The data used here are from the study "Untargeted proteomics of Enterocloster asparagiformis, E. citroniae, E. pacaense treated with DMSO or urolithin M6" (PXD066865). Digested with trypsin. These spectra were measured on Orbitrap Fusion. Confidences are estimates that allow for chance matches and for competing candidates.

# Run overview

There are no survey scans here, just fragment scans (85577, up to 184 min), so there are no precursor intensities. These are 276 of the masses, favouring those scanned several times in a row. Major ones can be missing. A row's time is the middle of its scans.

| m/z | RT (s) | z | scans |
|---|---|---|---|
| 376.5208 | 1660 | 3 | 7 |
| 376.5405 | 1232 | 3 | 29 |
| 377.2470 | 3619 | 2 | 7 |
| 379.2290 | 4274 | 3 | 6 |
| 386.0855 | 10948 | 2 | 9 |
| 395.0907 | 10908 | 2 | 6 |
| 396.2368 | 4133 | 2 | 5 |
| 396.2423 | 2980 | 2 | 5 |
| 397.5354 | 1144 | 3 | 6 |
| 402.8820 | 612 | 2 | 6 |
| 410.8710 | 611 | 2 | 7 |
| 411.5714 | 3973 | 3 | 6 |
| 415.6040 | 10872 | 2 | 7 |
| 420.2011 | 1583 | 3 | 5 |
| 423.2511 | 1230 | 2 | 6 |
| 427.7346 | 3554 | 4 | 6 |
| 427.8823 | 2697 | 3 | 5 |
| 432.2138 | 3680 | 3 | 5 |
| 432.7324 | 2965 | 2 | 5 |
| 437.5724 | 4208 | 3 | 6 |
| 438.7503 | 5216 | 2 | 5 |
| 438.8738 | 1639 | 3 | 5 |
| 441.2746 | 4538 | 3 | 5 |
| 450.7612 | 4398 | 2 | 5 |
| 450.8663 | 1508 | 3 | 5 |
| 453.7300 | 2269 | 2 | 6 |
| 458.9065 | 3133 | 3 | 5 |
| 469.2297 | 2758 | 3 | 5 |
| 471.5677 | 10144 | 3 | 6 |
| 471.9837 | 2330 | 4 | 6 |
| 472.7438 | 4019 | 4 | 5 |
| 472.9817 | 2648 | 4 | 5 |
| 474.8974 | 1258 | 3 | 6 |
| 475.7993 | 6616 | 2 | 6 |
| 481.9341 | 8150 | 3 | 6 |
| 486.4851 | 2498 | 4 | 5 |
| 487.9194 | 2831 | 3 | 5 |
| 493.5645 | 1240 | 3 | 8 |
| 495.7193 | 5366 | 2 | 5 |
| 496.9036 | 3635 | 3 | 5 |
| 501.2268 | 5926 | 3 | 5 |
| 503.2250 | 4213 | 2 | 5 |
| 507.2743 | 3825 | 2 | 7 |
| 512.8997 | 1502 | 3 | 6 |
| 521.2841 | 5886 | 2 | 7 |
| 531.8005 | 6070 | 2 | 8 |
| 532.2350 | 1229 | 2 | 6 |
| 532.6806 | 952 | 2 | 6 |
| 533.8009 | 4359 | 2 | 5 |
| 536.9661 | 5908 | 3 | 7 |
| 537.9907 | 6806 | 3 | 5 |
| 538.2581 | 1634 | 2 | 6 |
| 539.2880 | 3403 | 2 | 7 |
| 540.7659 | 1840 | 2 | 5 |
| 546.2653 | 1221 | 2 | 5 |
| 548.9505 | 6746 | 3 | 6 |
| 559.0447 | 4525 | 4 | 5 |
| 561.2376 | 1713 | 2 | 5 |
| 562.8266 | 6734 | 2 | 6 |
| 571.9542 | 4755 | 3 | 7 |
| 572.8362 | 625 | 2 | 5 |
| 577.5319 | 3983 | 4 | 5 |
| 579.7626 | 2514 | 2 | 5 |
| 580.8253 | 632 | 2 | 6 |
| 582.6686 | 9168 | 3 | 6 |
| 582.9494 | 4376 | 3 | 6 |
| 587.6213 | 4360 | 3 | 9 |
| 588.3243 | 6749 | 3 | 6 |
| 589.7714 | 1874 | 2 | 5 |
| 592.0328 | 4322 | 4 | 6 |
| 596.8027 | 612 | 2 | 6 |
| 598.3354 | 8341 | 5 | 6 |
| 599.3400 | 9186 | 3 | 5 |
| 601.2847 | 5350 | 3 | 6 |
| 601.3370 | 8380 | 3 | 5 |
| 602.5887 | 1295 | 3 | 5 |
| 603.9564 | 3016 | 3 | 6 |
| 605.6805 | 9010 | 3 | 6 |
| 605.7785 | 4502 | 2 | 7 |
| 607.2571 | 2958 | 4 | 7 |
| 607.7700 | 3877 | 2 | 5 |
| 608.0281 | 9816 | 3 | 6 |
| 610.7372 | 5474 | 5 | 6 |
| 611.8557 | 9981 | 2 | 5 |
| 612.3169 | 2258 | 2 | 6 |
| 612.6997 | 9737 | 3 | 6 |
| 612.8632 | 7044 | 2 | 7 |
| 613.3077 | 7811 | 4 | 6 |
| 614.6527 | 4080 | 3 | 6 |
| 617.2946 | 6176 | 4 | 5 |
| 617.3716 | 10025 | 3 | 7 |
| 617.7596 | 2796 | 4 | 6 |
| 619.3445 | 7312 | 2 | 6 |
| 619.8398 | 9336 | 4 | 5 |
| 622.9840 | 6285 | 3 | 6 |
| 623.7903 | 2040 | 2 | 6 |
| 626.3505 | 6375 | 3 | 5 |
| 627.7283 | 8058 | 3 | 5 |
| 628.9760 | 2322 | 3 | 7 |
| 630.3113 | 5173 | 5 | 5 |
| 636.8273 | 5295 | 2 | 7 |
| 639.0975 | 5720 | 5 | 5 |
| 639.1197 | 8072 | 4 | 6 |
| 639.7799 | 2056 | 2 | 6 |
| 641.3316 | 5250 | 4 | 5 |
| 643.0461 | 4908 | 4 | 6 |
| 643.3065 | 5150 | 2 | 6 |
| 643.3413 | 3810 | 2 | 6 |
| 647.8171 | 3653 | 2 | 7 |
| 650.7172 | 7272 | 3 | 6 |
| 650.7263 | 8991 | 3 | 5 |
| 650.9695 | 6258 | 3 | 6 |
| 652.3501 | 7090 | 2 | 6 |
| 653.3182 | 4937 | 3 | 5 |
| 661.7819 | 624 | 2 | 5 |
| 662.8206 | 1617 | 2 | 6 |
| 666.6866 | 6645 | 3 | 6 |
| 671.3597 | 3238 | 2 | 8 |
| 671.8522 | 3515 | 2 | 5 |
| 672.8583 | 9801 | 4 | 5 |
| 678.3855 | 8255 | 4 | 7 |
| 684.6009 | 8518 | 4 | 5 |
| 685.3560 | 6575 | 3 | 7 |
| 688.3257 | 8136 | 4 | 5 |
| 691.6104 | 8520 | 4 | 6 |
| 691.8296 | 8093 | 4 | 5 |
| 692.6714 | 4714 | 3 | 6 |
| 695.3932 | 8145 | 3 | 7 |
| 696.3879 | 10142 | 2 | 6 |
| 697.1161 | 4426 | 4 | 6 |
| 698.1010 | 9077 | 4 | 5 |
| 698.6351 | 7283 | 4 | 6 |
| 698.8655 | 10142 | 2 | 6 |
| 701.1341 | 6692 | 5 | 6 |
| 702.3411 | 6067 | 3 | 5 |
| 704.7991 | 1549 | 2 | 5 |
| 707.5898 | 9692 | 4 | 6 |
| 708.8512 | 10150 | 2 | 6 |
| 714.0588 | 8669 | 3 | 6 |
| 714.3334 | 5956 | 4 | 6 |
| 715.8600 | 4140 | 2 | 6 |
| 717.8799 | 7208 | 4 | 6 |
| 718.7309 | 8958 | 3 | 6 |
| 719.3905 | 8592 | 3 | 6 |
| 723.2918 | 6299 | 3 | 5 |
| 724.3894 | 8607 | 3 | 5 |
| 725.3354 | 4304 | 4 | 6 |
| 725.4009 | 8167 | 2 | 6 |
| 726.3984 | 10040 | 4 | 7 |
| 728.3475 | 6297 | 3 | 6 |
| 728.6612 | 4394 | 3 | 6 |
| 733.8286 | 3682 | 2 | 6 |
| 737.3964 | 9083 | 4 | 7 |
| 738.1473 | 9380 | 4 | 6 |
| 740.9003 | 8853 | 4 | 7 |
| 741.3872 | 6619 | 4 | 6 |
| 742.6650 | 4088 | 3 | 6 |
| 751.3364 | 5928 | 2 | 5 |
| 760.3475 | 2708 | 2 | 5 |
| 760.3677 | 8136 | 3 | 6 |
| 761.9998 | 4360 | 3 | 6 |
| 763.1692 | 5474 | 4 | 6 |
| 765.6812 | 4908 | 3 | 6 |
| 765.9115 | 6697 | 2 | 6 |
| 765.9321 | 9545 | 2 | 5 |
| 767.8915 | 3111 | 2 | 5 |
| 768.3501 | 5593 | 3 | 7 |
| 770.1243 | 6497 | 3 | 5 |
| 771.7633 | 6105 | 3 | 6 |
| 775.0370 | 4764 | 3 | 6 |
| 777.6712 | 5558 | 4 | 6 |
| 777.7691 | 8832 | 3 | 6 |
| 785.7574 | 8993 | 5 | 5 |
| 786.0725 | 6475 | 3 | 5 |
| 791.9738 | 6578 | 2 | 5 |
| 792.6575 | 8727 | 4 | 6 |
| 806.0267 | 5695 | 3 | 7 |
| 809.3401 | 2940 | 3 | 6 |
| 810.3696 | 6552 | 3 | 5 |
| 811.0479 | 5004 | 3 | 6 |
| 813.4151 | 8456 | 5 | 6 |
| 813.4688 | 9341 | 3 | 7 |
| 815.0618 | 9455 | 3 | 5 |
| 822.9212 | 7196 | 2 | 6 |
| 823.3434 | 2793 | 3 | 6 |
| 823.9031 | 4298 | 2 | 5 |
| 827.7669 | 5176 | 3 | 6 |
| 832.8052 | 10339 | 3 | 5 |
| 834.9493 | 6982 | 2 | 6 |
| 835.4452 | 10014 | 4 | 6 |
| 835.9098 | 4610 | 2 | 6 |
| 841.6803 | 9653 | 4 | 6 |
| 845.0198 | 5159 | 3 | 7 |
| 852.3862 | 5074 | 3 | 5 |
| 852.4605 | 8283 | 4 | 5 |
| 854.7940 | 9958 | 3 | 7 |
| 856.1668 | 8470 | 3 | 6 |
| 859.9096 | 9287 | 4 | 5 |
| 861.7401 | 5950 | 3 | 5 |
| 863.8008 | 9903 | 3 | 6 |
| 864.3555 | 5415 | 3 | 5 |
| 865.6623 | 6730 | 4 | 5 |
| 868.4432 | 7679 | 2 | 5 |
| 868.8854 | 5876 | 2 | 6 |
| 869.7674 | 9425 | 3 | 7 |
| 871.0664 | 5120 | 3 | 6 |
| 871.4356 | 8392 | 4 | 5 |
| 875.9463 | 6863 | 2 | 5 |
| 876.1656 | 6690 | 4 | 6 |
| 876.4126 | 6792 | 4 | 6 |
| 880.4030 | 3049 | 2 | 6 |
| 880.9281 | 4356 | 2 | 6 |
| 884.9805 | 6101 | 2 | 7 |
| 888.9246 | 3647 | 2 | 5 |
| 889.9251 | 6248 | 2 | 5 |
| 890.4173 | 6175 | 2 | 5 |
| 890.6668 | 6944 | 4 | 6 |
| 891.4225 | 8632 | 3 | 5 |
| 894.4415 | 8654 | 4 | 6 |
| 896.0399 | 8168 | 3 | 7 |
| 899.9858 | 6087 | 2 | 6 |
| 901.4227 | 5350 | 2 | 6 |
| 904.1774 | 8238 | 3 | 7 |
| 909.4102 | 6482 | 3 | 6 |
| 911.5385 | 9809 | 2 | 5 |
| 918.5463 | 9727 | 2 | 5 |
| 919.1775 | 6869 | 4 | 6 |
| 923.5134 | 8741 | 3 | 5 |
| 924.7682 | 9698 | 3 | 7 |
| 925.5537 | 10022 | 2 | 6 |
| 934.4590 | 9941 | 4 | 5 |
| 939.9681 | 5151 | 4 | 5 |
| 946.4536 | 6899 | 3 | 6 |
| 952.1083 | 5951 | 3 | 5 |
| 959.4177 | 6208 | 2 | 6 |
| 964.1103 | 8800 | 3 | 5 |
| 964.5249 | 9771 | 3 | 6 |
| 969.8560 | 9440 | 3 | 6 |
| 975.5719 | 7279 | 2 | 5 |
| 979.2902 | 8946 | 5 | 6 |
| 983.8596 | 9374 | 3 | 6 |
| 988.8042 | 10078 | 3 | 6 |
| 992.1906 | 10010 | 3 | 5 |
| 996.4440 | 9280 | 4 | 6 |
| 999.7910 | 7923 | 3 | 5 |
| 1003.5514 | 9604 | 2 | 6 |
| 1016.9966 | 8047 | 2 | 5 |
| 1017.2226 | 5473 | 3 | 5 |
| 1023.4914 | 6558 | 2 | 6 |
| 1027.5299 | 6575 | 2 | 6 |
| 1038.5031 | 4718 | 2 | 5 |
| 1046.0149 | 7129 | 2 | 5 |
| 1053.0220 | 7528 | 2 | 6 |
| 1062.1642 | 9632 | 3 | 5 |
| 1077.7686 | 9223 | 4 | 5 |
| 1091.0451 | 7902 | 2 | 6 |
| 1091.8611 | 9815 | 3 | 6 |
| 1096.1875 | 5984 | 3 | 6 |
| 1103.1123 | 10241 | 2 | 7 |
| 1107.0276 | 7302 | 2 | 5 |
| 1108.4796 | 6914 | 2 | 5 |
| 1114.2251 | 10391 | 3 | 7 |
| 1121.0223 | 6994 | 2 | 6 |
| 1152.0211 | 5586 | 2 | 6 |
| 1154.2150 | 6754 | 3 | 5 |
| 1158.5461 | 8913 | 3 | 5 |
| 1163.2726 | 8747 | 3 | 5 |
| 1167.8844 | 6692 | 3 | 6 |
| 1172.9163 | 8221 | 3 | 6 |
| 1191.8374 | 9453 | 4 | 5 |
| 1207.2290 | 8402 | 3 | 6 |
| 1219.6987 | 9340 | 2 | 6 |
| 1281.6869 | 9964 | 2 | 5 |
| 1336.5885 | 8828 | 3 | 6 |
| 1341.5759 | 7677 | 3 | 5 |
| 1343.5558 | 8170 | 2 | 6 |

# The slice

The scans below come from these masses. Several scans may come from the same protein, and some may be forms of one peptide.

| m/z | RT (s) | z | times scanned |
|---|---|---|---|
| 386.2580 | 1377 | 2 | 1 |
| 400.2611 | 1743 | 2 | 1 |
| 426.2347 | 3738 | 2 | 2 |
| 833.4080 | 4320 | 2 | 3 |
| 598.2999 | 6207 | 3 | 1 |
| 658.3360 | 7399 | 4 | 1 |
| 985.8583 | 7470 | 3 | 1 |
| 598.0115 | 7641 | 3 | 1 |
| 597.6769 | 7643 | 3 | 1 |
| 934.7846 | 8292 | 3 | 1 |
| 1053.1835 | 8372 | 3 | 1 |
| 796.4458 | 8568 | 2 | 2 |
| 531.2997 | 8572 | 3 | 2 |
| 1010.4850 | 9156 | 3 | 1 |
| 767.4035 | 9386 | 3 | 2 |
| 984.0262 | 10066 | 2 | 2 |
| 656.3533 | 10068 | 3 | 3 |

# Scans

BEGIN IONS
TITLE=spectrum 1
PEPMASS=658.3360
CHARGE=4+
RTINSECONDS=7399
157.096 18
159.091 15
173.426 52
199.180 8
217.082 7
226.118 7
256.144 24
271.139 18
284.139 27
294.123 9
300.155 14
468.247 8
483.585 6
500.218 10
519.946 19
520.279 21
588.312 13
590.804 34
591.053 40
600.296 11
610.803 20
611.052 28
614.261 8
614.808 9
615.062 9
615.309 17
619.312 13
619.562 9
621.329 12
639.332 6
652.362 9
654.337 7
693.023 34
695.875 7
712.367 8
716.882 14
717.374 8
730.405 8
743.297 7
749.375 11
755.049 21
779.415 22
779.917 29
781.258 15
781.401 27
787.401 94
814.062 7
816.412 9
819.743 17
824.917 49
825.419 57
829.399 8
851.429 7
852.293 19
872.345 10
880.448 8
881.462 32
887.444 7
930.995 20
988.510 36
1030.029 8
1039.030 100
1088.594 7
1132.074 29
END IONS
Sequence: GVNPWTDVLSEEKYRQLFGYTK (99%)
Protein: Coenzyme F420:L-glutamate ligase-like domain-containing protein (CLOSTASPAR_02676, C0D094, [Clostridium] asparagiforme)
Fragment assignments:
* 468.247 = y4+
* 615.309 = y5+
* 588.312 = y9++
* 652.362 = y10++
* 716.882 = y11++
* 781.401 = y12++
* 824.917 = y13++
* 881.462 = y14++
* 930.995 = y15++
* 988.510 = y16++
* 1039.030 = y17++
* 693.023 = y17+++
* 1132.074 = y18++
* 755.049 = y18+++
* 787.401 = y19+++
* 590.804 = y19++++
* 825.419 = y20+++
* 619.312 = y20++++
* 157.096 = b2+
* 271.139 = b3+
* 816.412 = y13-NH3++
* 1030.029 = y17-H2O++
* 217.082 = int. TD
* 256.144 = int. PW-CO
* 284.139 = int. PW
* 712.367 = int. PWTDVL
* 159.091 = Imm-W
* 591.053 = y19++++ isotope
* 619.562 = y20++++ isotope

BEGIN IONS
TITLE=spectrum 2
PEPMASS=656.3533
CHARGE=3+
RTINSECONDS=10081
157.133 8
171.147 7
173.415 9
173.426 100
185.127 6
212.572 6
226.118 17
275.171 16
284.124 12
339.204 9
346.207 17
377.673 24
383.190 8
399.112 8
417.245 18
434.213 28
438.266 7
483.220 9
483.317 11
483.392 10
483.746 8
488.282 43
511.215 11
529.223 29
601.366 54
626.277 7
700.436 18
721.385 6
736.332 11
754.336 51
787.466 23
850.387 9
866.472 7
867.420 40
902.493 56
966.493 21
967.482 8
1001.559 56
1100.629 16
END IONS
Sequence: QGDDLPQIVVDSVLAAAAGK (99%)
Protein: Coenzyme F420:L-glutamate ligase-like domain-containing protein (CLOSTASPAR_02676, C0D094, [Clostridium] asparagiforme)
Fragment assignments:
* 275.171 = y3+
* 346.207 = y4+
* 417.245 = y5+
* 488.282 = y6+
* 601.366 = y7+
* 700.436 = y8+
* 787.466 = y9+
* 902.493 = y10+
* 1001.559 = y11+
* 1100.629 = y12+
* 529.223 = b5+
* 626.277 = b6+
* 754.336 = b7+
* 867.420 = b8+
* 966.493 = b9+
* 399.112 = b4-NH3+
* 511.215 = b5-H2O+
* 736.332 = b7-H2O+
* 850.387 = b8-NH3+
* 157.133 = int. LA-CO
* 185.127 = int. LA
* 226.118 = int. PQ
* 339.204 = int. LPQ

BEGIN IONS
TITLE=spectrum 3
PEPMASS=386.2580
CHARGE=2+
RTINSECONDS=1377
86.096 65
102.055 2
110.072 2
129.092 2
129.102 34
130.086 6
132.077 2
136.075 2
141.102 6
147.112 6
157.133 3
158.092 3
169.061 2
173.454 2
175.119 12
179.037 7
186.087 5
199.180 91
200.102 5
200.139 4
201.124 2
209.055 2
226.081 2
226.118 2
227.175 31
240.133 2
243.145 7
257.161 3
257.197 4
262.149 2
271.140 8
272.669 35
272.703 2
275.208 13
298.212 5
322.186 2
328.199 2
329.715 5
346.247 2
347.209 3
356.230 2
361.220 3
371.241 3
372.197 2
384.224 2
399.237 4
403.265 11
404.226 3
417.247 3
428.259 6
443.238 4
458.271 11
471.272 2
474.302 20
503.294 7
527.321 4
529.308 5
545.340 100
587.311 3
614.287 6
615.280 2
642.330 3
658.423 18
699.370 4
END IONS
Sequence: LLAAGAKK (99%)
Protein: Coenzyme F420:L-glutamate ligase-like domain-containing protein (CLOSTASPAR_02676, C0D094, [Clostridium] asparagiforme)
Fragment assignments:
* 147.112 = y1+
* 275.208 = y2+
* 346.247 = y3+
* 403.265 = y4+
* 474.302 = y5+
* 545.340 = y6+
* 658.423 = y7+
* 329.715 = y7++
* 227.175 = b2+
* 298.212 = b3+
* 129.102 = y1-H2O+
* 130.086 = y1-NH3+
* 257.197 = y2-H2O+
* 199.180 = a2+
* 200.102 = int. AAG
* 200.139 = int. AK
* 257.161 = int. GAK
* 271.140 = int. AAGA
* 328.199 = int. AGAK
* 86.096 = Imm-L/I

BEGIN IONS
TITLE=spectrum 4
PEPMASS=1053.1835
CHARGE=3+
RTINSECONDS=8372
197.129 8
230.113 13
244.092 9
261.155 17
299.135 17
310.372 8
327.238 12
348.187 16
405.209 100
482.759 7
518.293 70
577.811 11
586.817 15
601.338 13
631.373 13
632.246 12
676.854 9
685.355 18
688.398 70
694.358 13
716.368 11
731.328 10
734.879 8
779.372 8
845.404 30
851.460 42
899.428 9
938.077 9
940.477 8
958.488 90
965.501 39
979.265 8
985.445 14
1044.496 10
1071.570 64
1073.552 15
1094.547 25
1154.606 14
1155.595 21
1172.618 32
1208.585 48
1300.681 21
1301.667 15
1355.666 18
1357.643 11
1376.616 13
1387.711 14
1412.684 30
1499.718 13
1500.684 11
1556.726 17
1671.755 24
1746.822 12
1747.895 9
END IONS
Sequence: KVVC[+58.0055]LDEILTQSVDGSGFNENYGLLGSNK (90%)
Protein: Coenzyme F420:L-glutamate ligase-like domain-containing protein (CLOSTASPAR_02676, C0D094, [Clostridium] asparagiforme)
Fragment assignments:
* 261.155 = y2+
* 348.187 = y3+
* 405.209 = y4+
* 518.293 = y5+
* 631.373 = y6+
* 688.398 = y7+
* 851.460 = y8+
* 965.501 = y9+
* 1094.547 = y10+
* 1208.585 = y11+
* 1355.666 = y12+
* 1412.684 = y13+
* 1499.718 = y14+
* 1556.726 = y15+
* 1671.755 = y16+
* 327.238 = b3+
* 601.338 = b5+
* 716.368 = b6+
* 845.404 = b7+
* 958.488 = b8+
* 1071.570 = b9+
* 1172.618 = b10+
* 586.817 = b10++
* 1300.681 = b11+
* 1387.711 = b12+
* 694.358 = b12++
* 940.477 = b8-H2O+
* 1154.606 = b10-H2O+
* 1155.595 = b10-NH3+
* 577.811 = b10-H2O++
* 685.355 = b12-H2O++
* 734.879 = b13-H2O++
* 230.113 = int. TQ
* 244.092 = int. NE

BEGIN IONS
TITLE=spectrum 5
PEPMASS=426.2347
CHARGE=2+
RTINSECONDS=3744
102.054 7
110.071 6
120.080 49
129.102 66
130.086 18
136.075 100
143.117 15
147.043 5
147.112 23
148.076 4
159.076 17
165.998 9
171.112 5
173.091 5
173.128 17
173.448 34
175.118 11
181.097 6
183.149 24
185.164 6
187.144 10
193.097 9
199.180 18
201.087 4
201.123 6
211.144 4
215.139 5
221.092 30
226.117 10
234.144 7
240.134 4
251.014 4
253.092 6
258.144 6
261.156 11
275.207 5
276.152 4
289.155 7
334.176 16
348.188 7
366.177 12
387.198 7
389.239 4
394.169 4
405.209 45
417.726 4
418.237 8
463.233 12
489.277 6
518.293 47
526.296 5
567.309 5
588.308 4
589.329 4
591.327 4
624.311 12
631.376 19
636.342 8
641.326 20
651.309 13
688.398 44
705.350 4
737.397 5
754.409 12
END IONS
Relative to scan 4, this peptide measures about 2306.07 Da lighter. Recurring here: that scan's y2+, y3+, y4+, y5+, y6+ and y7+.
Sequence: YGLLGSNK (99%)
Protein: Coenzyme F420:L-glutamate ligase-like domain-containing protein (CLOSTASPAR_02676, C0D094, [Clostridium] asparagiforme)
Fragment assignments:
* 147.112 = y1+
* 261.156 = y2+
* 348.188 = y3+
* 405.209 = y4+
* 518.293 = y5+
* 631.376 = y6+
* 688.398 = y7+
* 221.092 = b2+
* 334.176 = b3+
* 705.350 = b7+
* 129.102 = y1-H2O+
* 130.086 = y1-NH3+
* 387.198 = y4-H2O+
* 193.097 = a2+
* 143.117 = int. GL-CO
* 171.112 = int. GL
* 240.134 = int. LGS-H2O
* 258.144 = int. LGS
* 136.075 = Imm-Y

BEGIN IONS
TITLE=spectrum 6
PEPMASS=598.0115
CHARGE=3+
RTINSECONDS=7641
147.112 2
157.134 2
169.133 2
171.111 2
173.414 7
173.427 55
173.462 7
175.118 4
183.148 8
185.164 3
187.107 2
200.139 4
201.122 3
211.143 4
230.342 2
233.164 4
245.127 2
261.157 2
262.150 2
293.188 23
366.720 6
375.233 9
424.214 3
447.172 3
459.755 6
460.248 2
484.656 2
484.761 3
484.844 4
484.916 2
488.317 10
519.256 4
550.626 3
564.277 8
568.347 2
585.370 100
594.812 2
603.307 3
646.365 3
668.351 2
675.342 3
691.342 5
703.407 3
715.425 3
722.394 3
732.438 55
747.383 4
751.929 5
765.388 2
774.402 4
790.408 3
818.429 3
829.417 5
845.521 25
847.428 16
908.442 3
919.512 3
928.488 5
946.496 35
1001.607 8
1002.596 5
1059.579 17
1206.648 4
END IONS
Sequence: AKFGDATVGVIFPILSR as its M+1 isotope (99%)
Protein: Coenzyme F420:L-glutamate ligase-like domain-containing protein (CLOSTASPAR_02676, C0D094, [Clostridium] asparagiforme)
Fragment assignments:
* 175.118 = y1+
* 262.150 = y2+
* 375.233 = y3+
* 488.317 = y4+
* 585.370 = y5+
* 293.188 = y5++
* 732.438 = y6+
* 366.720 = y6++
* 845.521 = y7+
* 1001.607 = y9+
* 200.139 = b2+
* 519.256 = b5+
* 691.342 = b7+
* 790.408 = b8+
* 847.428 = b9+
* 424.214 = b9++
* 946.496 = b10+
* 1059.579 = b11+
* 1206.648 = b12+
* 568.347 = y5-NH3+
* 829.417 = b9-H2O+
* 928.488 = b10-H2O+
* 183.148 = int. PI-CO
* 201.122 = int. TV
* 211.143 = int. PI
* 233.164 = int. IF-CO
* 245.127 = int. FP
* 261.157 = int. IF

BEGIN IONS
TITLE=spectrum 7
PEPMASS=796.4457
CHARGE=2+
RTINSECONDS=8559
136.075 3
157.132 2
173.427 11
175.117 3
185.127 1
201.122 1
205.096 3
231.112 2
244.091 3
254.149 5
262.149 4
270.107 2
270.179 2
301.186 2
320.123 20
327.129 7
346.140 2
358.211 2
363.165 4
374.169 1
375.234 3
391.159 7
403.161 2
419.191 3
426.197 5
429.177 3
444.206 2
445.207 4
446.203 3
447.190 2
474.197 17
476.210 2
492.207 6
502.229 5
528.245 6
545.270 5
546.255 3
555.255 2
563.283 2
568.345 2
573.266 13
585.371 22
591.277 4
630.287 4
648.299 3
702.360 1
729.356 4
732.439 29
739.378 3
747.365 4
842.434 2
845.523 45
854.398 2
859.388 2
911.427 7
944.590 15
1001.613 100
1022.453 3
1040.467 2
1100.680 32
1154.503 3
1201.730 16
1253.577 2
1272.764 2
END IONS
Sequence: FGDATVGVIFPILSR (99%)
Protein: Coenzyme F420:L-glutamate ligase-like domain-containing protein (CLOSTASPAR_02676, C0D094, [Clostridium] asparagiforme)
Fragment assignments:
* 175.117 = y1+
* 262.149 = y2+
* 375.234 = y3+
* 585.371 = y5+
* 732.439 = y6+
* 845.523 = y7+
* 944.590 = y8+
* 1001.613 = y9+
* 1100.680 = y10+
* 1201.730 = y11+
* 1272.764 = y12+
* 205.096 = b2+
* 320.123 = b3+
* 391.159 = b4+
* 492.207 = b5+
* 591.277 = b6+
* 648.299 = b7+
* 747.365 = b8+
* 358.211 = y3-NH3+
* 568.345 = y5-NH3+
* 474.197 = b5-H2O+
* 573.266 = b6-H2O+
* 630.287 = b7-H2O+
* 729.356 = b8-H2O+
* 842.434 = b9-H2O+
* 363.165 = a4+
* 563.283 = a6+
* 201.122 = int. TV
* 244.091 = int. GDA
* 270.179 = int. GVI

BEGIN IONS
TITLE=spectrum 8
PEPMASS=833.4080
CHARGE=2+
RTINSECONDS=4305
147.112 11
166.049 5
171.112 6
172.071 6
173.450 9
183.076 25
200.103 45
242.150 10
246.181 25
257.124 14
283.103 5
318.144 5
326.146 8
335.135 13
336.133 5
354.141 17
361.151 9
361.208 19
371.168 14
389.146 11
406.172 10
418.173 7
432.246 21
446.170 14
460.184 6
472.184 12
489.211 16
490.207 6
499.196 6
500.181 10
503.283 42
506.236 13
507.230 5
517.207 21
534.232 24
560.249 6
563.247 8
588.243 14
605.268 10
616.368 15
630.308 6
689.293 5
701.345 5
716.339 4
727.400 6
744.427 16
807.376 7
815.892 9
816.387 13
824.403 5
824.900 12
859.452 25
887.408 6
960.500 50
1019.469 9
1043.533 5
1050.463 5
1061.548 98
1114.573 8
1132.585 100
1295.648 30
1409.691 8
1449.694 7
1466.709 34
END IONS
Sequence: AQGNYATTDQIAADVK (99%)
Protein: Coenzyme F420:L-glutamate ligase-like domain-containing protein (CLOSTASPAR_02676, C0D094, [Clostridium] asparagiforme)
Fragment assignments:
* 147.112 = y1+
* 246.181 = y2+
* 361.208 = y3+
* 432.246 = y4+
* 503.283 = y5+
* 616.368 = y6+
* 744.427 = y7+
* 859.452 = y8+
* 960.500 = y9+
* 1061.548 = y10+
* 1132.585 = y11+
* 1295.648 = y12+
* 1409.691 = y13+
* 1466.709 = y14+
* 200.103 = b2+
* 257.124 = b3+
* 371.168 = b4+
* 534.232 = b5+
* 605.268 = b6+
* 727.400 = y7-NH3+
* 1043.533 = y10-H2O+
* 1114.573 = y11-H2O+
* 1449.694 = y14-NH3+
* 183.076 = b2-NH3+
* 354.141 = b4-NH3+
* 517.207 = b5-NH3+
* 588.243 = b6-NH3+
* 689.293 = b7-NH3+
* 506.236 = a5+
* 824.403 = parent-H2O++
* 824.900 = parent-NH3++
* 172.071 = int. GN
* 242.150 = int. QI
* 335.135 = int. GNY
* 406.172 = int. GNYA

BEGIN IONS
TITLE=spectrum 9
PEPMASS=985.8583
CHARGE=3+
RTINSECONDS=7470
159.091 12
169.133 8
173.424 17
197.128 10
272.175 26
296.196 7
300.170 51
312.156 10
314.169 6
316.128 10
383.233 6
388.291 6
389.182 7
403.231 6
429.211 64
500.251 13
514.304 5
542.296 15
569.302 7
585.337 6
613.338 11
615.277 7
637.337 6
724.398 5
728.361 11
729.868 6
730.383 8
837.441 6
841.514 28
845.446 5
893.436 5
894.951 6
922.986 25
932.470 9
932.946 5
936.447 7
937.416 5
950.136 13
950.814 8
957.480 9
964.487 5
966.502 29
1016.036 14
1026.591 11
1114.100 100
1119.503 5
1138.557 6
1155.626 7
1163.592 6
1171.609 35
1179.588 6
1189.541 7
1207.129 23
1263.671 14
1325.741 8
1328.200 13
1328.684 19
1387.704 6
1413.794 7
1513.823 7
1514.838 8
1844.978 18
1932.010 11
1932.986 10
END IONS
Sequence: IWELADPVVSPAYTSGLEGQPNEIKLK as its M+1 isotope (99%)
Protein: Coenzyme F420:L-glutamate ligase-like domain-containing protein (CLOSTASPAR_02676, C0D094, [Clostridium] asparagiforme)
Fragment assignments:
* 388.291 = y3+
* 841.514 = y7+
* 1026.591 = y9+
* 1155.626 = y10+
* 1325.741 = y12+
* 1513.823 = y14+
* 1844.978 = y17+
* 922.986 = y17++
* 1932.010 = y18+
* 966.502 = y18++
* 1016.036 = y19++
* 1114.100 = y21++
* 1171.609 = y22++
* 1207.129 = y23++
* 1263.671 = y24++
* 1328.200 = y25++
* 300.170 = b2+
* 429.211 = b3+
* 542.296 = b4+
* 613.338 = b5+
* 728.361 = b6+
* 272.175 = a2+
* 514.304 = a4+
* 585.337 = a5+
* 169.133 = int. PV-CO
* 197.128 = int. PV
* 296.196 = int. PVV
* 312.156 = int. DPV
* 314.169 = int. ELA
* 316.128 = int. WE
* 500.251 = int. WELA
* 159.091 = Imm-W
* 1514.838 = y14+ isotope

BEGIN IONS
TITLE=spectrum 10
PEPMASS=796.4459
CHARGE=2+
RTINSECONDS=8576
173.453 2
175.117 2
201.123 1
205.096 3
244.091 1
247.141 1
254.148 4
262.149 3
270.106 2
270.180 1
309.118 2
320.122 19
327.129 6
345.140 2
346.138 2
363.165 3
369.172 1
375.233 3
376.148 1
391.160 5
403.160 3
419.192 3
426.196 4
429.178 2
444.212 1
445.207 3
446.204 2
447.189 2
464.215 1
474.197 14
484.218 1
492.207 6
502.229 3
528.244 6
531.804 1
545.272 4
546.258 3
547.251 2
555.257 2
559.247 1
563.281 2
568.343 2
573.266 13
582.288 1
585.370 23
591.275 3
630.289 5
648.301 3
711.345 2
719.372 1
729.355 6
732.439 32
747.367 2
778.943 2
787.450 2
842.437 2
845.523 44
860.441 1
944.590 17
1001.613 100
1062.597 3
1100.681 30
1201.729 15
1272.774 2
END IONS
Same precursor as scan 7 and at about the same time. Recurring here: scan 7's y5+, y6+, y7+, y8+, y9+, y10+, y11+ and y12+.
Sequence: FGDATVGVIFPILSR (99%)
Protein: Coenzyme F420:L-glutamate ligase-like domain-containing protein (CLOSTASPAR_02676, C0D094, [Clostridium] asparagiforme)
Fragment assignments:
* 175.117 = y1+
* 262.149 = y2+
* 375.233 = y3+
* 585.370 = y5+
* 732.439 = y6+
* 845.523 = y7+
* 944.590 = y8+
* 1001.613 = y9+
* 1100.681 = y10+
* 1201.729 = y11+
* 1272.774 = y12+
* 205.096 = b2+
* 320.122 = b3+
* 391.160 = b4+
* 492.207 = b5+
* 591.275 = b6+
* 648.301 = b7+
* 747.367 = b8+
* 860.441 = b9+
* 568.343 = y5-NH3+
* 474.197 = b5-H2O+
* 573.266 = b6-H2O+
* 630.289 = b7-H2O+
* 729.355 = b8-H2O+
* 842.437 = b9-H2O+
* 363.165 = a4+
* 464.215 = a5+
* 563.281 = a6+
* 719.372 = a8+
* 201.123 = int. TV
* 244.091 = int. GDA
* 270.180 = int. GVI
* 345.140 = int. GDAT

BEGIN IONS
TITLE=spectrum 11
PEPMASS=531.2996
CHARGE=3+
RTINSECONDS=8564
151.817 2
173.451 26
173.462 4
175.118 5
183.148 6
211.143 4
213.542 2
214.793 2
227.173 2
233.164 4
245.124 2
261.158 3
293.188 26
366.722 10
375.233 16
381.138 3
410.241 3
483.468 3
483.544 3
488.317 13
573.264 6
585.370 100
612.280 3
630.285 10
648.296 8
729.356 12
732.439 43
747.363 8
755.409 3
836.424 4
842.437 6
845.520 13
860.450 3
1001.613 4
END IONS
The same neutral mass as scan 7, in a different charge state and at about the same time. Shared peaks include scan 7's b7+, b8+, y1+, y3+, y5+, y6+, y7+ and y9+.
Sequence: FGDATVGVIFPILSR (99%)
Protein: Coenzyme F420:L-glutamate ligase-like domain-containing protein (CLOSTASPAR_02676, C0D094, [Clostridium] asparagiforme)
Fragment assignments:
* 175.118 = y1+
* 375.233 = y3+
* 488.317 = y4+
* 585.370 = y5+
* 293.188 = y5++
* 732.439 = y6+
* 366.722 = y6++
* 845.520 = y7+
* 1001.613 = y9+
* 648.296 = b7+
* 747.363 = b8+
* 860.450 = b9+
* 245.124 = y2-NH3+
* 573.264 = b6-H2O+
* 630.285 = b7-H2O+
* 729.356 = b8-H2O+
* 842.437 = b9-H2O+
* 183.148 = int. PI-CO
* 211.143 = int. PI
* 227.173 = int. IL
* 233.164 = int. IF-CO
* 261.158 = int. IF

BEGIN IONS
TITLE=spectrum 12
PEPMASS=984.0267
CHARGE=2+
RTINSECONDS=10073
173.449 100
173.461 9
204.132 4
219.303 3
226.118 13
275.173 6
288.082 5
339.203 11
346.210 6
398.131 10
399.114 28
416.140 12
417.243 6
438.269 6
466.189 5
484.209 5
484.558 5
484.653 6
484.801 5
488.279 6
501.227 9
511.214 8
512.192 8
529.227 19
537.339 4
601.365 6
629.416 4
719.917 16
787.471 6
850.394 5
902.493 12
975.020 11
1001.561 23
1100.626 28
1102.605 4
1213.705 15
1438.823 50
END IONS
The same neutral mass as scan 2, in a different charge state and at about the same time. Recurring here: that scan's y4+, y5+, y6+, y7+, y9+, y10+, y11+ and y12+.
Sequence: QGDDLPQIVVDSVLAAAAGK (99%)
Protein: Coenzyme F420:L-glutamate ligase-like domain-containing protein (CLOSTASPAR_02676, C0D094, [Clostridium] asparagiforme)
Fragment assignments:
* 204.132 = y2+
* 275.173 = y3+
* 346.210 = y4+
* 417.243 = y5+
* 488.279 = y6+
* 601.365 = y7+
* 787.471 = y9+
* 902.493 = y10+
* 1001.561 = y11+
* 1100.626 = y12+
* 1213.705 = y13+
* 1438.823 = y15+
* 719.917 = y15++
* 416.140 = b4+
* 529.227 = b5+
* 398.131 = b4-H2O+
* 399.114 = b4-NH3+
* 511.214 = b5-H2O+
* 512.192 = b5-NH3+
* 850.394 = b8-NH3+
* 501.227 = a5+
* 975.020 = parent-H2O++
* 226.118 = int. PQ
* 288.082 = int. GDD
* 339.203 = int. LPQ
* 438.269 = int. PQIV
* 537.339 = int. PQIVV

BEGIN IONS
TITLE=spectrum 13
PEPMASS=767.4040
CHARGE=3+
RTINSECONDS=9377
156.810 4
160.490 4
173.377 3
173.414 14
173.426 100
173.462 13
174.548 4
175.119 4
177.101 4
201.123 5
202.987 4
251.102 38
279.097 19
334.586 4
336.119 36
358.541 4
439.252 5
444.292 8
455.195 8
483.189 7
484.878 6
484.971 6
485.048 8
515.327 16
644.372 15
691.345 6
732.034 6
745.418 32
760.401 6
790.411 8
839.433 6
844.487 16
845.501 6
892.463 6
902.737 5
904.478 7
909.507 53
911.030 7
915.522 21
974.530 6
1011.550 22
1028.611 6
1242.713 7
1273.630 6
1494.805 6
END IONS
Sequence: DYGFPILDHDVIAVTEAVVAR (99%)
Protein: Coenzyme F420:L-glutamate ligase-like domain-containing protein (CLOSTASPAR_02676, C0D094, [Clostridium] asparagiforme)
Fragment assignments:
* 175.119 = y1+
* 444.292 = y4+
* 515.327 = y5+
* 644.372 = y6+
* 745.418 = y7+
* 844.487 = y8+
* 915.522 = y9+
* 1028.611 = y10+
* 1242.713 = y12+
* 1494.805 = y14+
* 909.507 = y17++
* 1011.550 = y19++
* 279.097 = b2+
* 336.119 = b3+
* 483.189 = b4+
* 974.530 = y18-NH3++
* 251.102 = a2+
* 455.195 = a4+
* 201.123 = int. VT
* 439.252 = int. PILD

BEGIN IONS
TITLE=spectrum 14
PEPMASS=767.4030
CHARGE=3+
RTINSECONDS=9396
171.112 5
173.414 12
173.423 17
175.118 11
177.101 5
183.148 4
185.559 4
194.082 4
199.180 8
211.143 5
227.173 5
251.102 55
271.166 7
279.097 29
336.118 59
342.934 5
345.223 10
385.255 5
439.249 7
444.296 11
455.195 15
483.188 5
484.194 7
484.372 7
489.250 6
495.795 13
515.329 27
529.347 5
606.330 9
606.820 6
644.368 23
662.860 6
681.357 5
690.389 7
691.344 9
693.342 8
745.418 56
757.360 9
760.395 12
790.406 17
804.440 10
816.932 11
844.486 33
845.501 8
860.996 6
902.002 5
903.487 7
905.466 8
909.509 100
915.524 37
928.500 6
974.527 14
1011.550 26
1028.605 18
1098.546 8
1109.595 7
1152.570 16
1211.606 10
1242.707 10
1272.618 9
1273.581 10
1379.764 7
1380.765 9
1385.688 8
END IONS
Same precursor as scan 13 and at about the same time. Recurring here: that scan's y6+, y7+, y8+, y9+, y10+, y12+, y17++ and y19++.
Sequence: DYGFPILDHDVIAVTEAVVAR (99%)
Protein: Coenzyme F420:L-glutamate ligase-like domain-containing protein (CLOSTASPAR_02676, C0D094, [Clostridium] asparagiforme)
Fragment assignments:
* 175.118 = y1+
* 345.223 = y3+
* 444.296 = y4+
* 515.329 = y5+
* 644.368 = y6+
* 745.418 = y7+
* 844.486 = y8+
* 915.524 = y9+
* 1028.605 = y10+
* 1242.707 = y12+
* 1379.764 = y13+
* 690.389 = y13++
* 804.440 = y15++
* 909.509 = y17++
* 1011.550 = y19++
* 279.097 = b2+
* 336.118 = b3+
* 483.188 = b4+
* 1385.688 = b12+
* 693.342 = b12++
* 974.527 = y18-NH3++
* 251.102 = a2+
* 455.195 = a4+
* 171.112 = int. AV
* 183.148 = int. PI-CO
* 199.180 = int. IL-CO
* 211.143 = int. PI
* 227.173 = int. IL
* 691.344 = int. PILDHD
* 1380.765 = y13+ isotope

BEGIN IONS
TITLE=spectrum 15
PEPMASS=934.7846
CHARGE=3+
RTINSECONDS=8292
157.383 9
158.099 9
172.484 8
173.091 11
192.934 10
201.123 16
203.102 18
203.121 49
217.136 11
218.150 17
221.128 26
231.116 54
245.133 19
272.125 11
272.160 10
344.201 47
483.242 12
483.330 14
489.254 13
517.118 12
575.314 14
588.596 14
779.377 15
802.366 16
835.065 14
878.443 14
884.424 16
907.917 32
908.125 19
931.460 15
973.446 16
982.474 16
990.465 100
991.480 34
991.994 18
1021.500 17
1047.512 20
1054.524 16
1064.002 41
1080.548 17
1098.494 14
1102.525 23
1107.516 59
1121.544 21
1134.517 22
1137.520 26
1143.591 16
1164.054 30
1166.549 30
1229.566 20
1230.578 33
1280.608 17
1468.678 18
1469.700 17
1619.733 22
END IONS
Sequence: MVLMLSFPADEVGNHLIDEDELDAK as its M+1 isotope (90%)
Protein: Coenzyme F420:L-glutamate ligase-like domain-containing protein (CLOSTASPAR_02676, C0D094, [Clostridium] asparagiforme)
Fragment assignments:
* 218.150 = y2+
* 575.314 = y5+
* 1468.678 = y13+
* 990.465 = y18++
* 1064.002 = y19++
* 1107.516 = y20++
* 1164.054 = y21++
* 1229.566 = y22++
* 231.116 = b2+
* 344.201 = b3+
* 991.994 = b18++
* 201.123 = y2-NH3+
* 1280.608 = y11-NH3+
* 1098.494 = y20-H2O++
* 1047.512 = b19-H2O++
* 203.121 = a2+
* 217.136 = int. LM-CO
* 245.133 = int. LM

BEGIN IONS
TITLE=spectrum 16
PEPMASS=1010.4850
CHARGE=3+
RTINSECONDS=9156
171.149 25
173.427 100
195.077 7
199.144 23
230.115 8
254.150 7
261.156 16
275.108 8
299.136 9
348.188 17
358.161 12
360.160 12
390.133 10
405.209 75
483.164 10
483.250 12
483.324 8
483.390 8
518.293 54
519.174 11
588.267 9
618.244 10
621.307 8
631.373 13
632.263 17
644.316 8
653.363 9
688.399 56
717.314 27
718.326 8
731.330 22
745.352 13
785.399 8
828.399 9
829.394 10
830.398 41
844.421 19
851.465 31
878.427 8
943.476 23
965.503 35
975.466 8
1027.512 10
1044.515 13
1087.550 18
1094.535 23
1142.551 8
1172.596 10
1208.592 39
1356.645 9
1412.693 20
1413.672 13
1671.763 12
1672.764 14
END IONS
Compared with scan 4, this peptide measures about 128.10 Da lighter. Recurring here: scan 4's y6+, y7+, y8+, y9+, y10+, y11+, y13+ and y16+. Shifted by that mass: that scan's b3+ to 199.144 (b2+ here), b6+ to 588.267 (b5+ here), b7+ to 717.314 (b6+ here), b8+ to 830.398 (b7+ here), b9+ to 943.476 (b8+ here).
Sequence: VVC[+58.0055]LDEILTQSVDGSGFNENYGLLGSNK (90%)
Protein: Coenzyme F420:L-glutamate ligase-like domain-containing protein (CLOSTASPAR_02676, C0D094, [Clostridium] asparagiforme)
Fragment assignments:
* 261.156 = y2+
* 348.188 = y3+
* 405.209 = y4+
* 518.293 = y5+
* 631.373 = y6+
* 688.399 = y7+
* 851.465 = y8+
* 965.503 = y9+
* 483.250 = y9++
* 1094.535 = y10+
* 1208.592 = y11+
* 1412.693 = y13+
* 1671.763 = y16+
* 199.144 = b2+
* 360.160 = b3+
* 588.267 = b5+
* 717.314 = b6+
* 830.398 = b7+
* 943.476 = b8+
* 1044.515 = b9+
* 1172.596 = b10+
* 171.149 = a2+
* 230.115 = int. TQ
* 275.108 = int. C[+58.0055]L
* 358.161 = int. LDE
* 390.133 = int. C[+58.0055]LD
* 519.174 = int. C[+58.0055]LDE
* 1672.764 = y16+ isotope

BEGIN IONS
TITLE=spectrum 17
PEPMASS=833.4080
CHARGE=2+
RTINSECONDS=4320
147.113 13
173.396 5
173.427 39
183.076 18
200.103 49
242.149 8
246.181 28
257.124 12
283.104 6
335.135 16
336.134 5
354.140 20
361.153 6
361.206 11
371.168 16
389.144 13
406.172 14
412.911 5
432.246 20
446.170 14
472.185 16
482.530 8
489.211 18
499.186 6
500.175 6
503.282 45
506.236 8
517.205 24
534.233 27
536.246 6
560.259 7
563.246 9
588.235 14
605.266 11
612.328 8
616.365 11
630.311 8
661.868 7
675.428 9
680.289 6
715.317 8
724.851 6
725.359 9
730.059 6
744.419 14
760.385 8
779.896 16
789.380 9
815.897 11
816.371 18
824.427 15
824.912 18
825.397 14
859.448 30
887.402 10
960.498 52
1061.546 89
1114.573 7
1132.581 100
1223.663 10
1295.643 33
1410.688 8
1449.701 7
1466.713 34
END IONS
The same precursor as scan 8 and at about the same time. Shared peaks include that scan's y6+, y7+, y8+, y9+, y10+, y11+, y12+ and y14+.
Sequence: AQGNYATTDQIAADVK (99%)
Protein: Coenzyme F420:L-glutamate ligase-like domain-containing protein (CLOSTASPAR_02676, C0D094, [Clostridium] asparagiforme)
Fragment assignments:
* 147.113 = y1+
* 246.181 = y2+
* 361.206 = y3+
* 432.246 = y4+
* 503.282 = y5+
* 616.365 = y6+
* 744.419 = y7+
* 859.448 = y8+
* 960.498 = y9+
* 1061.546 = y10+
* 1132.581 = y11+
* 1295.643 = y12+
* 1466.713 = y14+
* 200.103 = b2+
* 257.124 = b3+
* 371.168 = b4+
* 534.233 = b5+
* 605.266 = b6+
* 1114.573 = y11-H2O+
* 724.851 = y14-H2O++
* 789.380 = y15-NH3++
* 183.076 = b2-NH3+
* 354.140 = b4-NH3+
* 517.205 = b5-NH3+
* 588.235 = b6-NH3+
* 506.236 = a5+
* 242.149 = int. QI
* 335.135 = int. GNY
* 406.172 = int. GNYA
* 725.359 = y14-H2O++ isotope

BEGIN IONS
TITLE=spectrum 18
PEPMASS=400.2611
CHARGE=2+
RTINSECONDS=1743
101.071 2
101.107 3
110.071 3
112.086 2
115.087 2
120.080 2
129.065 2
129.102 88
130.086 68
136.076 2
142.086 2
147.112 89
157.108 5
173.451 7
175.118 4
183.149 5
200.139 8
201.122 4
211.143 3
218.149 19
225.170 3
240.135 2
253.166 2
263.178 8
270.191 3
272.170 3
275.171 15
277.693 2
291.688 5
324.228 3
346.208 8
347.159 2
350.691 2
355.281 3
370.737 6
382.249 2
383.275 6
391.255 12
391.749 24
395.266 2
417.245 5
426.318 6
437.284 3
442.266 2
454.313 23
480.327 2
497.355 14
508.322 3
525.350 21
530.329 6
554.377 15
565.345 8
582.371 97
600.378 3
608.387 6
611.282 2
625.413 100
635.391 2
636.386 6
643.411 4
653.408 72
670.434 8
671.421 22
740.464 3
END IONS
Sequence: RLLAAGAK (99%)
Protein: Coenzyme F420:L-glutamate ligase-like domain-containing protein (CLOSTASPAR_02676, C0D094, [Clostridium] asparagiforme)
Fragment assignments:
* 147.112 = y1+
* 218.149 = y2+
* 275.171 = y3+
* 346.208 = y4+
* 417.245 = y5+
* 530.329 = y6+
* 643.411 = y7+
* 270.191 = b2+
* 383.275 = b3+
* 454.313 = b4+
* 525.350 = b5+
* 263.178 = b5++
* 582.371 = b6+
* 291.688 = b6++
* 653.408 = b7+
* 129.102 = y1-H2O+
* 130.086 = y1-NH3+
* 200.139 = y2-H2O+
* 201.122 = y2-NH3+
* 253.166 = b2-NH3+
* 437.284 = b4-NH3+
* 508.322 = b5-NH3+
* 565.345 = b6-NH3+
* 635.391 = b7-H2O+
* 636.386 = b7-NH3+
* 355.281 = a3+
* 426.318 = a4+
* 497.355 = a5+
* 554.377 = a6+
* 625.413 = a7+
* 391.255 = parent-H2O++
* 391.749 = parent-NH3++
* 101.071 = int. AG-CO
* 129.065 = int. AG
* 101.107 = Imm-K
* 112.086 = Imm-R-NH3

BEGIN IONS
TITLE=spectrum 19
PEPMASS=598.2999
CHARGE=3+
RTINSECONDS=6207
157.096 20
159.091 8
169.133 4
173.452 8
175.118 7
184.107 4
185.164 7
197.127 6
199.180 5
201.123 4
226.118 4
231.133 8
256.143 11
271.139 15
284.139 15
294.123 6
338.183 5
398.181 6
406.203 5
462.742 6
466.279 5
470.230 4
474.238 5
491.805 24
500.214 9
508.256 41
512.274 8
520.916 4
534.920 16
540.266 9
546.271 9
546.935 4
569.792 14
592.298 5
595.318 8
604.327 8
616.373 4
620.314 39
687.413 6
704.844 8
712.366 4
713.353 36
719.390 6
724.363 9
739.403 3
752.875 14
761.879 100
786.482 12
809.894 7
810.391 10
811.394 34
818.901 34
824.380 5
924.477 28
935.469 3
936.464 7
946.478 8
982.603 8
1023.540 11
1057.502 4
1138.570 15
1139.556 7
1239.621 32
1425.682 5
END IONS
Compared with scan 1, this peptide measures about 837.44 Da lighter. The peaks in common include that scan's b2+ and b3+. Shifted by that mass, divided by the ion's charge: scan 1's y13++ to 406.203 (y6++ here), y14++ to 462.742 (y7++ here), y15++ to 512.274 (y8++ here), y16++ to 569.792 (y9++ here), y17++ to 620.314 (y10++ here).
Sequence: GVNPWTDVLSEEKYR (99%)
Protein: Coenzyme F420:L-glutamate ligase-like domain-containing protein (CLOSTASPAR_02676, C0D094, [Clostridium] asparagiforme)
Fragment assignments:
* 175.118 = y1+
* 338.183 = y2+
* 466.279 = y3+
* 595.318 = y4+
* 724.363 = y5+
* 811.394 = y6+
* 406.203 = y6++
* 924.477 = y7+
* 462.742 = y7++
* 1023.540 = y8+
* 512.274 = y8++
* 1138.570 = y9+
* 569.792 = y9++
* 1239.621 = y10+
* 620.314 = y10++
* 1425.682 = y11+
* 713.353 = y11++
* 761.879 = y12++
* 508.256 = y12+++
* 818.901 = y13++
* 546.271 = y13+++
* 157.096 = b2+
* 271.139 = b3+
* 809.894 = b14++
* 704.844 = y11-NH3++
* 752.875 = y12-H2O++
* 810.391 = y13-NH3++
* 592.298 = parent-H2O+++
* 201.123 = int. LS
* 256.143 = int. PW-CO
* 284.139 = int. PW
* 398.181 = int. NPW
* 500.214 = int. PWTD
* 712.366 = int. PWTDVL
* 159.091 = Imm-W
Probably mixed in: VIPVVASVALAR [z=2] - y6+ 616.373, y7+ 687.413, y8+ 786.482, y10+ 982.603

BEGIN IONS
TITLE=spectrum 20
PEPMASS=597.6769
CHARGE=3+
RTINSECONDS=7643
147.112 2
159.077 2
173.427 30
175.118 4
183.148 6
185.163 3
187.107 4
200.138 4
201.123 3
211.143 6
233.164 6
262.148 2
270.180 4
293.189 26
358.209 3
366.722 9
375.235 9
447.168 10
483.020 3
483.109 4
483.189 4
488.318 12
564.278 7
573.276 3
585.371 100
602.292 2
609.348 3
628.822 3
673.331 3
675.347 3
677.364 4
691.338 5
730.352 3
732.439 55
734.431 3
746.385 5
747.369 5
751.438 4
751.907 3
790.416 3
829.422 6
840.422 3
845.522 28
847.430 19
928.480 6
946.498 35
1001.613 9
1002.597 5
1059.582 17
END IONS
Relative to scan 10, this peptide measures about 199.13 Da heavier. Recurring here: scan 10's y1+, y2+, y3+, y5+, y6+, y7+ and y9+. Shifted by that mass: that scan's b5+ to 691.338 (b7+ here), b7+ to 847.430 (b9+ here), b8+ to 946.498 (b10+ here), b9+ to 1059.582 (b11+ here).
Sequence: AKFGDATVGVIFPILSR (99%)
Protein: Coenzyme F420:L-glutamate ligase-like domain-containing protein (CLOSTASPAR_02676, C0D094, [Clostridium] asparagiforme)
Fragment assignments:
* 175.118 = y1+
* 262.148 = y2+
* 375.235 = y3+
* 488.318 = y4+
* 585.371 = y5+
* 293.189 = y5++
* 732.439 = y6+
* 366.722 = y6++
* 845.522 = y7+
* 1001.613 = y9+
* 200.138 = b2+
* 691.338 = b7+
* 847.430 = b9+
* 946.498 = b10+
* 1059.582 = b11+
* 358.209 = y3-NH3+
* 673.331 = b7-H2O+
* 829.422 = b9-H2O+
* 928.480 = b10-H2O+
* 183.148 = int. PI-CO
* 201.123 = int. TV
* 211.143 = int. PI
* 270.180 = int. GVI

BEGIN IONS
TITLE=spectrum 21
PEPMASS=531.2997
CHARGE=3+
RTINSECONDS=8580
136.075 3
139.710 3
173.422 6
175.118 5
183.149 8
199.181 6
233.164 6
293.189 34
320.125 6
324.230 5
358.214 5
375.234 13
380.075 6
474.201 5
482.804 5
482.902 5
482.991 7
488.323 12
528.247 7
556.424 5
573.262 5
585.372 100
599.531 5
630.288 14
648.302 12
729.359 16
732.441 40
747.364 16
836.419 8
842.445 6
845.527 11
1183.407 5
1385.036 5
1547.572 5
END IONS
Same neutral mass as scan 10, at another charge and at about the same time. Recurring here: that scan's b3+, b7+, b8+, y1+, y3+, y5+, y6+ and y7+.
Sequence: FGDATVGVIFPILSR (99%)
Protein: Coenzyme F420:L-glutamate ligase-like domain-containing protein (CLOSTASPAR_02676, C0D094, [Clostridium] asparagiforme)
Fragment assignments:
* 175.118 = y1+
* 375.234 = y3+
* 488.323 = y4+
* 585.372 = y5+
* 293.189 = y5++
* 732.441 = y6+
* 845.527 = y7+
* 320.125 = b3+
* 648.302 = b7+
* 747.364 = b8+
* 358.214 = y3-NH3+
* 474.201 = b5-H2O+
* 573.262 = b6-H2O+
* 630.288 = b7-H2O+
* 729.359 = b8-H2O+
* 842.445 = b9-H2O+
* 324.230 = int. PIL

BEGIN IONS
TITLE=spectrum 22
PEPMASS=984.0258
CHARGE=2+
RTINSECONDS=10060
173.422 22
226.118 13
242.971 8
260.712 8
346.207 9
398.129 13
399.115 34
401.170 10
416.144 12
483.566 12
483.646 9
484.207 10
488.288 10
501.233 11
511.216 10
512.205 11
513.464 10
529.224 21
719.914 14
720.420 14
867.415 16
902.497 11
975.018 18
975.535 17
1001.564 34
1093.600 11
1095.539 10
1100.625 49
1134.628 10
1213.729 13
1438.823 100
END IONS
The same neutral mass as scan 2, in a different charge state and at about the same time. Recurring here: scan 2's b5+, b8+, y4+, y6+, y10+, y11+ and y12+.
Sequence: QGDDLPQIVVDSVLAAAAGK (90%)
Protein: Coenzyme F420:L-glutamate ligase-like domain-containing protein (CLOSTASPAR_02676, C0D094, [Clostridium] asparagiforme)
Fragment assignments:
* 346.207 = y4+
* 488.288 = y6+
* 902.497 = y10+
* 1001.564 = y11+
* 1100.625 = y12+
* 1213.729 = y13+
* 1438.823 = y15+
* 719.914 = y15++
* 416.144 = b4+
* 529.224 = b5+
* 867.415 = b8+
* 398.129 = b4-H2O+
* 399.115 = b4-NH3+
* 511.216 = b5-H2O+
* 512.205 = b5-NH3+
* 501.233 = a5+
* 975.018 = parent-H2O++
* 226.118 = int. PQ
* 720.420 = y15++ isotope

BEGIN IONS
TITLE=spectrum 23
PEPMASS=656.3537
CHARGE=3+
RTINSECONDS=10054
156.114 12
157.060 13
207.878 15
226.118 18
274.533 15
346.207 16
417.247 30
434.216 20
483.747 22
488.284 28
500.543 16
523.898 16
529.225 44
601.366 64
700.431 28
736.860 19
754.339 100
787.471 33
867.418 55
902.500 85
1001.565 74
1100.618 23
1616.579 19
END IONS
The same neutral mass as scan 12, in a different charge state and at about the same time. The peaks in common include that scan's y4+, y5+, y6+, y7+, y9+, y10+, y11+ and y12+.
Sequence: QGDDLPQIVVDSVLAAAAGK (99%)
Protein: Coenzyme F420:L-glutamate ligase-like domain-containing protein (CLOSTASPAR_02676, C0D094, [Clostridium] asparagiforme)
Fragment assignments:
* 346.207 = y4+
* 417.247 = y5+
* 488.284 = y6+
* 601.366 = y7+
* 700.431 = y8+
* 787.471 = y9+
* 902.500 = y10+
* 1001.565 = y11+
* 1100.618 = y12+
* 529.225 = b5+
* 754.339 = b7+
* 867.418 = b8+
* 226.118 = int. PQ

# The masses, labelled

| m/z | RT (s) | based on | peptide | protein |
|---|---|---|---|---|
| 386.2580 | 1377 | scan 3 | LLAAGAKK | Coenzyme F420:L-glutamate ligase-like domain-containing protein (C0D094) |
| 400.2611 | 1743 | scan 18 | RLLAAGAK | Coenzyme F420:L-glutamate ligase-like domain-containing protein (C0D094) |
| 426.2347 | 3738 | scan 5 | YGLLGSNK | Coenzyme F420:L-glutamate ligase-like domain-containing protein (C0D094) |
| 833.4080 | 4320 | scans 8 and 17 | AQGNYATTDQIAADVK | Coenzyme F420:L-glutamate ligase-like domain-containing protein (C0D094) |
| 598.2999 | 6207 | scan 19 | GVNPWTDVLSEEKYR | Coenzyme F420:L-glutamate ligase-like domain-containing protein (C0D094) |
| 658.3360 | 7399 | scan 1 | GVNPWTDVLSEEKYRQLFGYTK | Coenzyme F420:L-glutamate ligase-like domain-containing protein (C0D094) |
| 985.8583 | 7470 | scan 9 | IWELADPVVSPAYTSGLEGQPNEIKLK as its M+1 isotope | Coenzyme F420:L-glutamate ligase-like domain-containing protein (C0D094) |
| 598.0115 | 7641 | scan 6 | AKFGDATVGVIFPILSR as its M+1 isotope | Coenzyme F420:L-glutamate ligase-like domain-containing protein (C0D094) |
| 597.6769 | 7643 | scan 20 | AKFGDATVGVIFPILSR | Coenzyme F420:L-glutamate ligase-like domain-containing protein (C0D094) |
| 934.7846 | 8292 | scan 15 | MVLMLSFPADEVGNHLIDEDELDAK as its M+1 isotope | Coenzyme F420:L-glutamate ligase-like domain-containing protein (C0D094) |
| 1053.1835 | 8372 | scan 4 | KVVC[+58.0055]LDEILTQSVDGSGFNENYGLLGSNK | Coenzyme F420:L-glutamate ligase-like domain-containing protein (C0D094) |
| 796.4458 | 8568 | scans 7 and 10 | FGDATVGVIFPILSR | Coenzyme F420:L-glutamate ligase-like domain-containing protein (C0D094) |
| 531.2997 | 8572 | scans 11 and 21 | FGDATVGVIFPILSR | Coenzyme F420:L-glutamate ligase-like domain-containing protein (C0D094) |
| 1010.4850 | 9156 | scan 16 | VVC[+58.0055]LDEILTQSVDGSGFNENYGLLGSNK | Coenzyme F420:L-glutamate ligase-like domain-containing protein (C0D094) |
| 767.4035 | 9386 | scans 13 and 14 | DYGFPILDHDVIAVTEAVVAR | Coenzyme F420:L-glutamate ligase-like domain-containing protein (C0D094) |
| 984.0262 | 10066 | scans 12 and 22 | QGDDLPQIVVDSVLAAAAGK | Coenzyme F420:L-glutamate ligase-like domain-containing protein (C0D094) |
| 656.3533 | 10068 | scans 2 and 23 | QGDDLPQIVVDSVLAAAAGK | Coenzyme F420:L-glutamate ligase-like domain-containing protein (C0D094) |

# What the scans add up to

- Scans 1, 2, 3, 4, 5, 6, 7, 8, 9, 10, 11, 12, 13, 14, 15, 16, 17, 18, 19, 20, 21, 22 and 23: 14 peptides of Coenzyme F420:L-glutamate ligase-like domain-containing protein (CLOSTASPAR_02676, C0D094, [Clostridium] asparagiforme). These scans cover residues 20-93, 110-156, 211-247 and 296-322 of its 399 residues.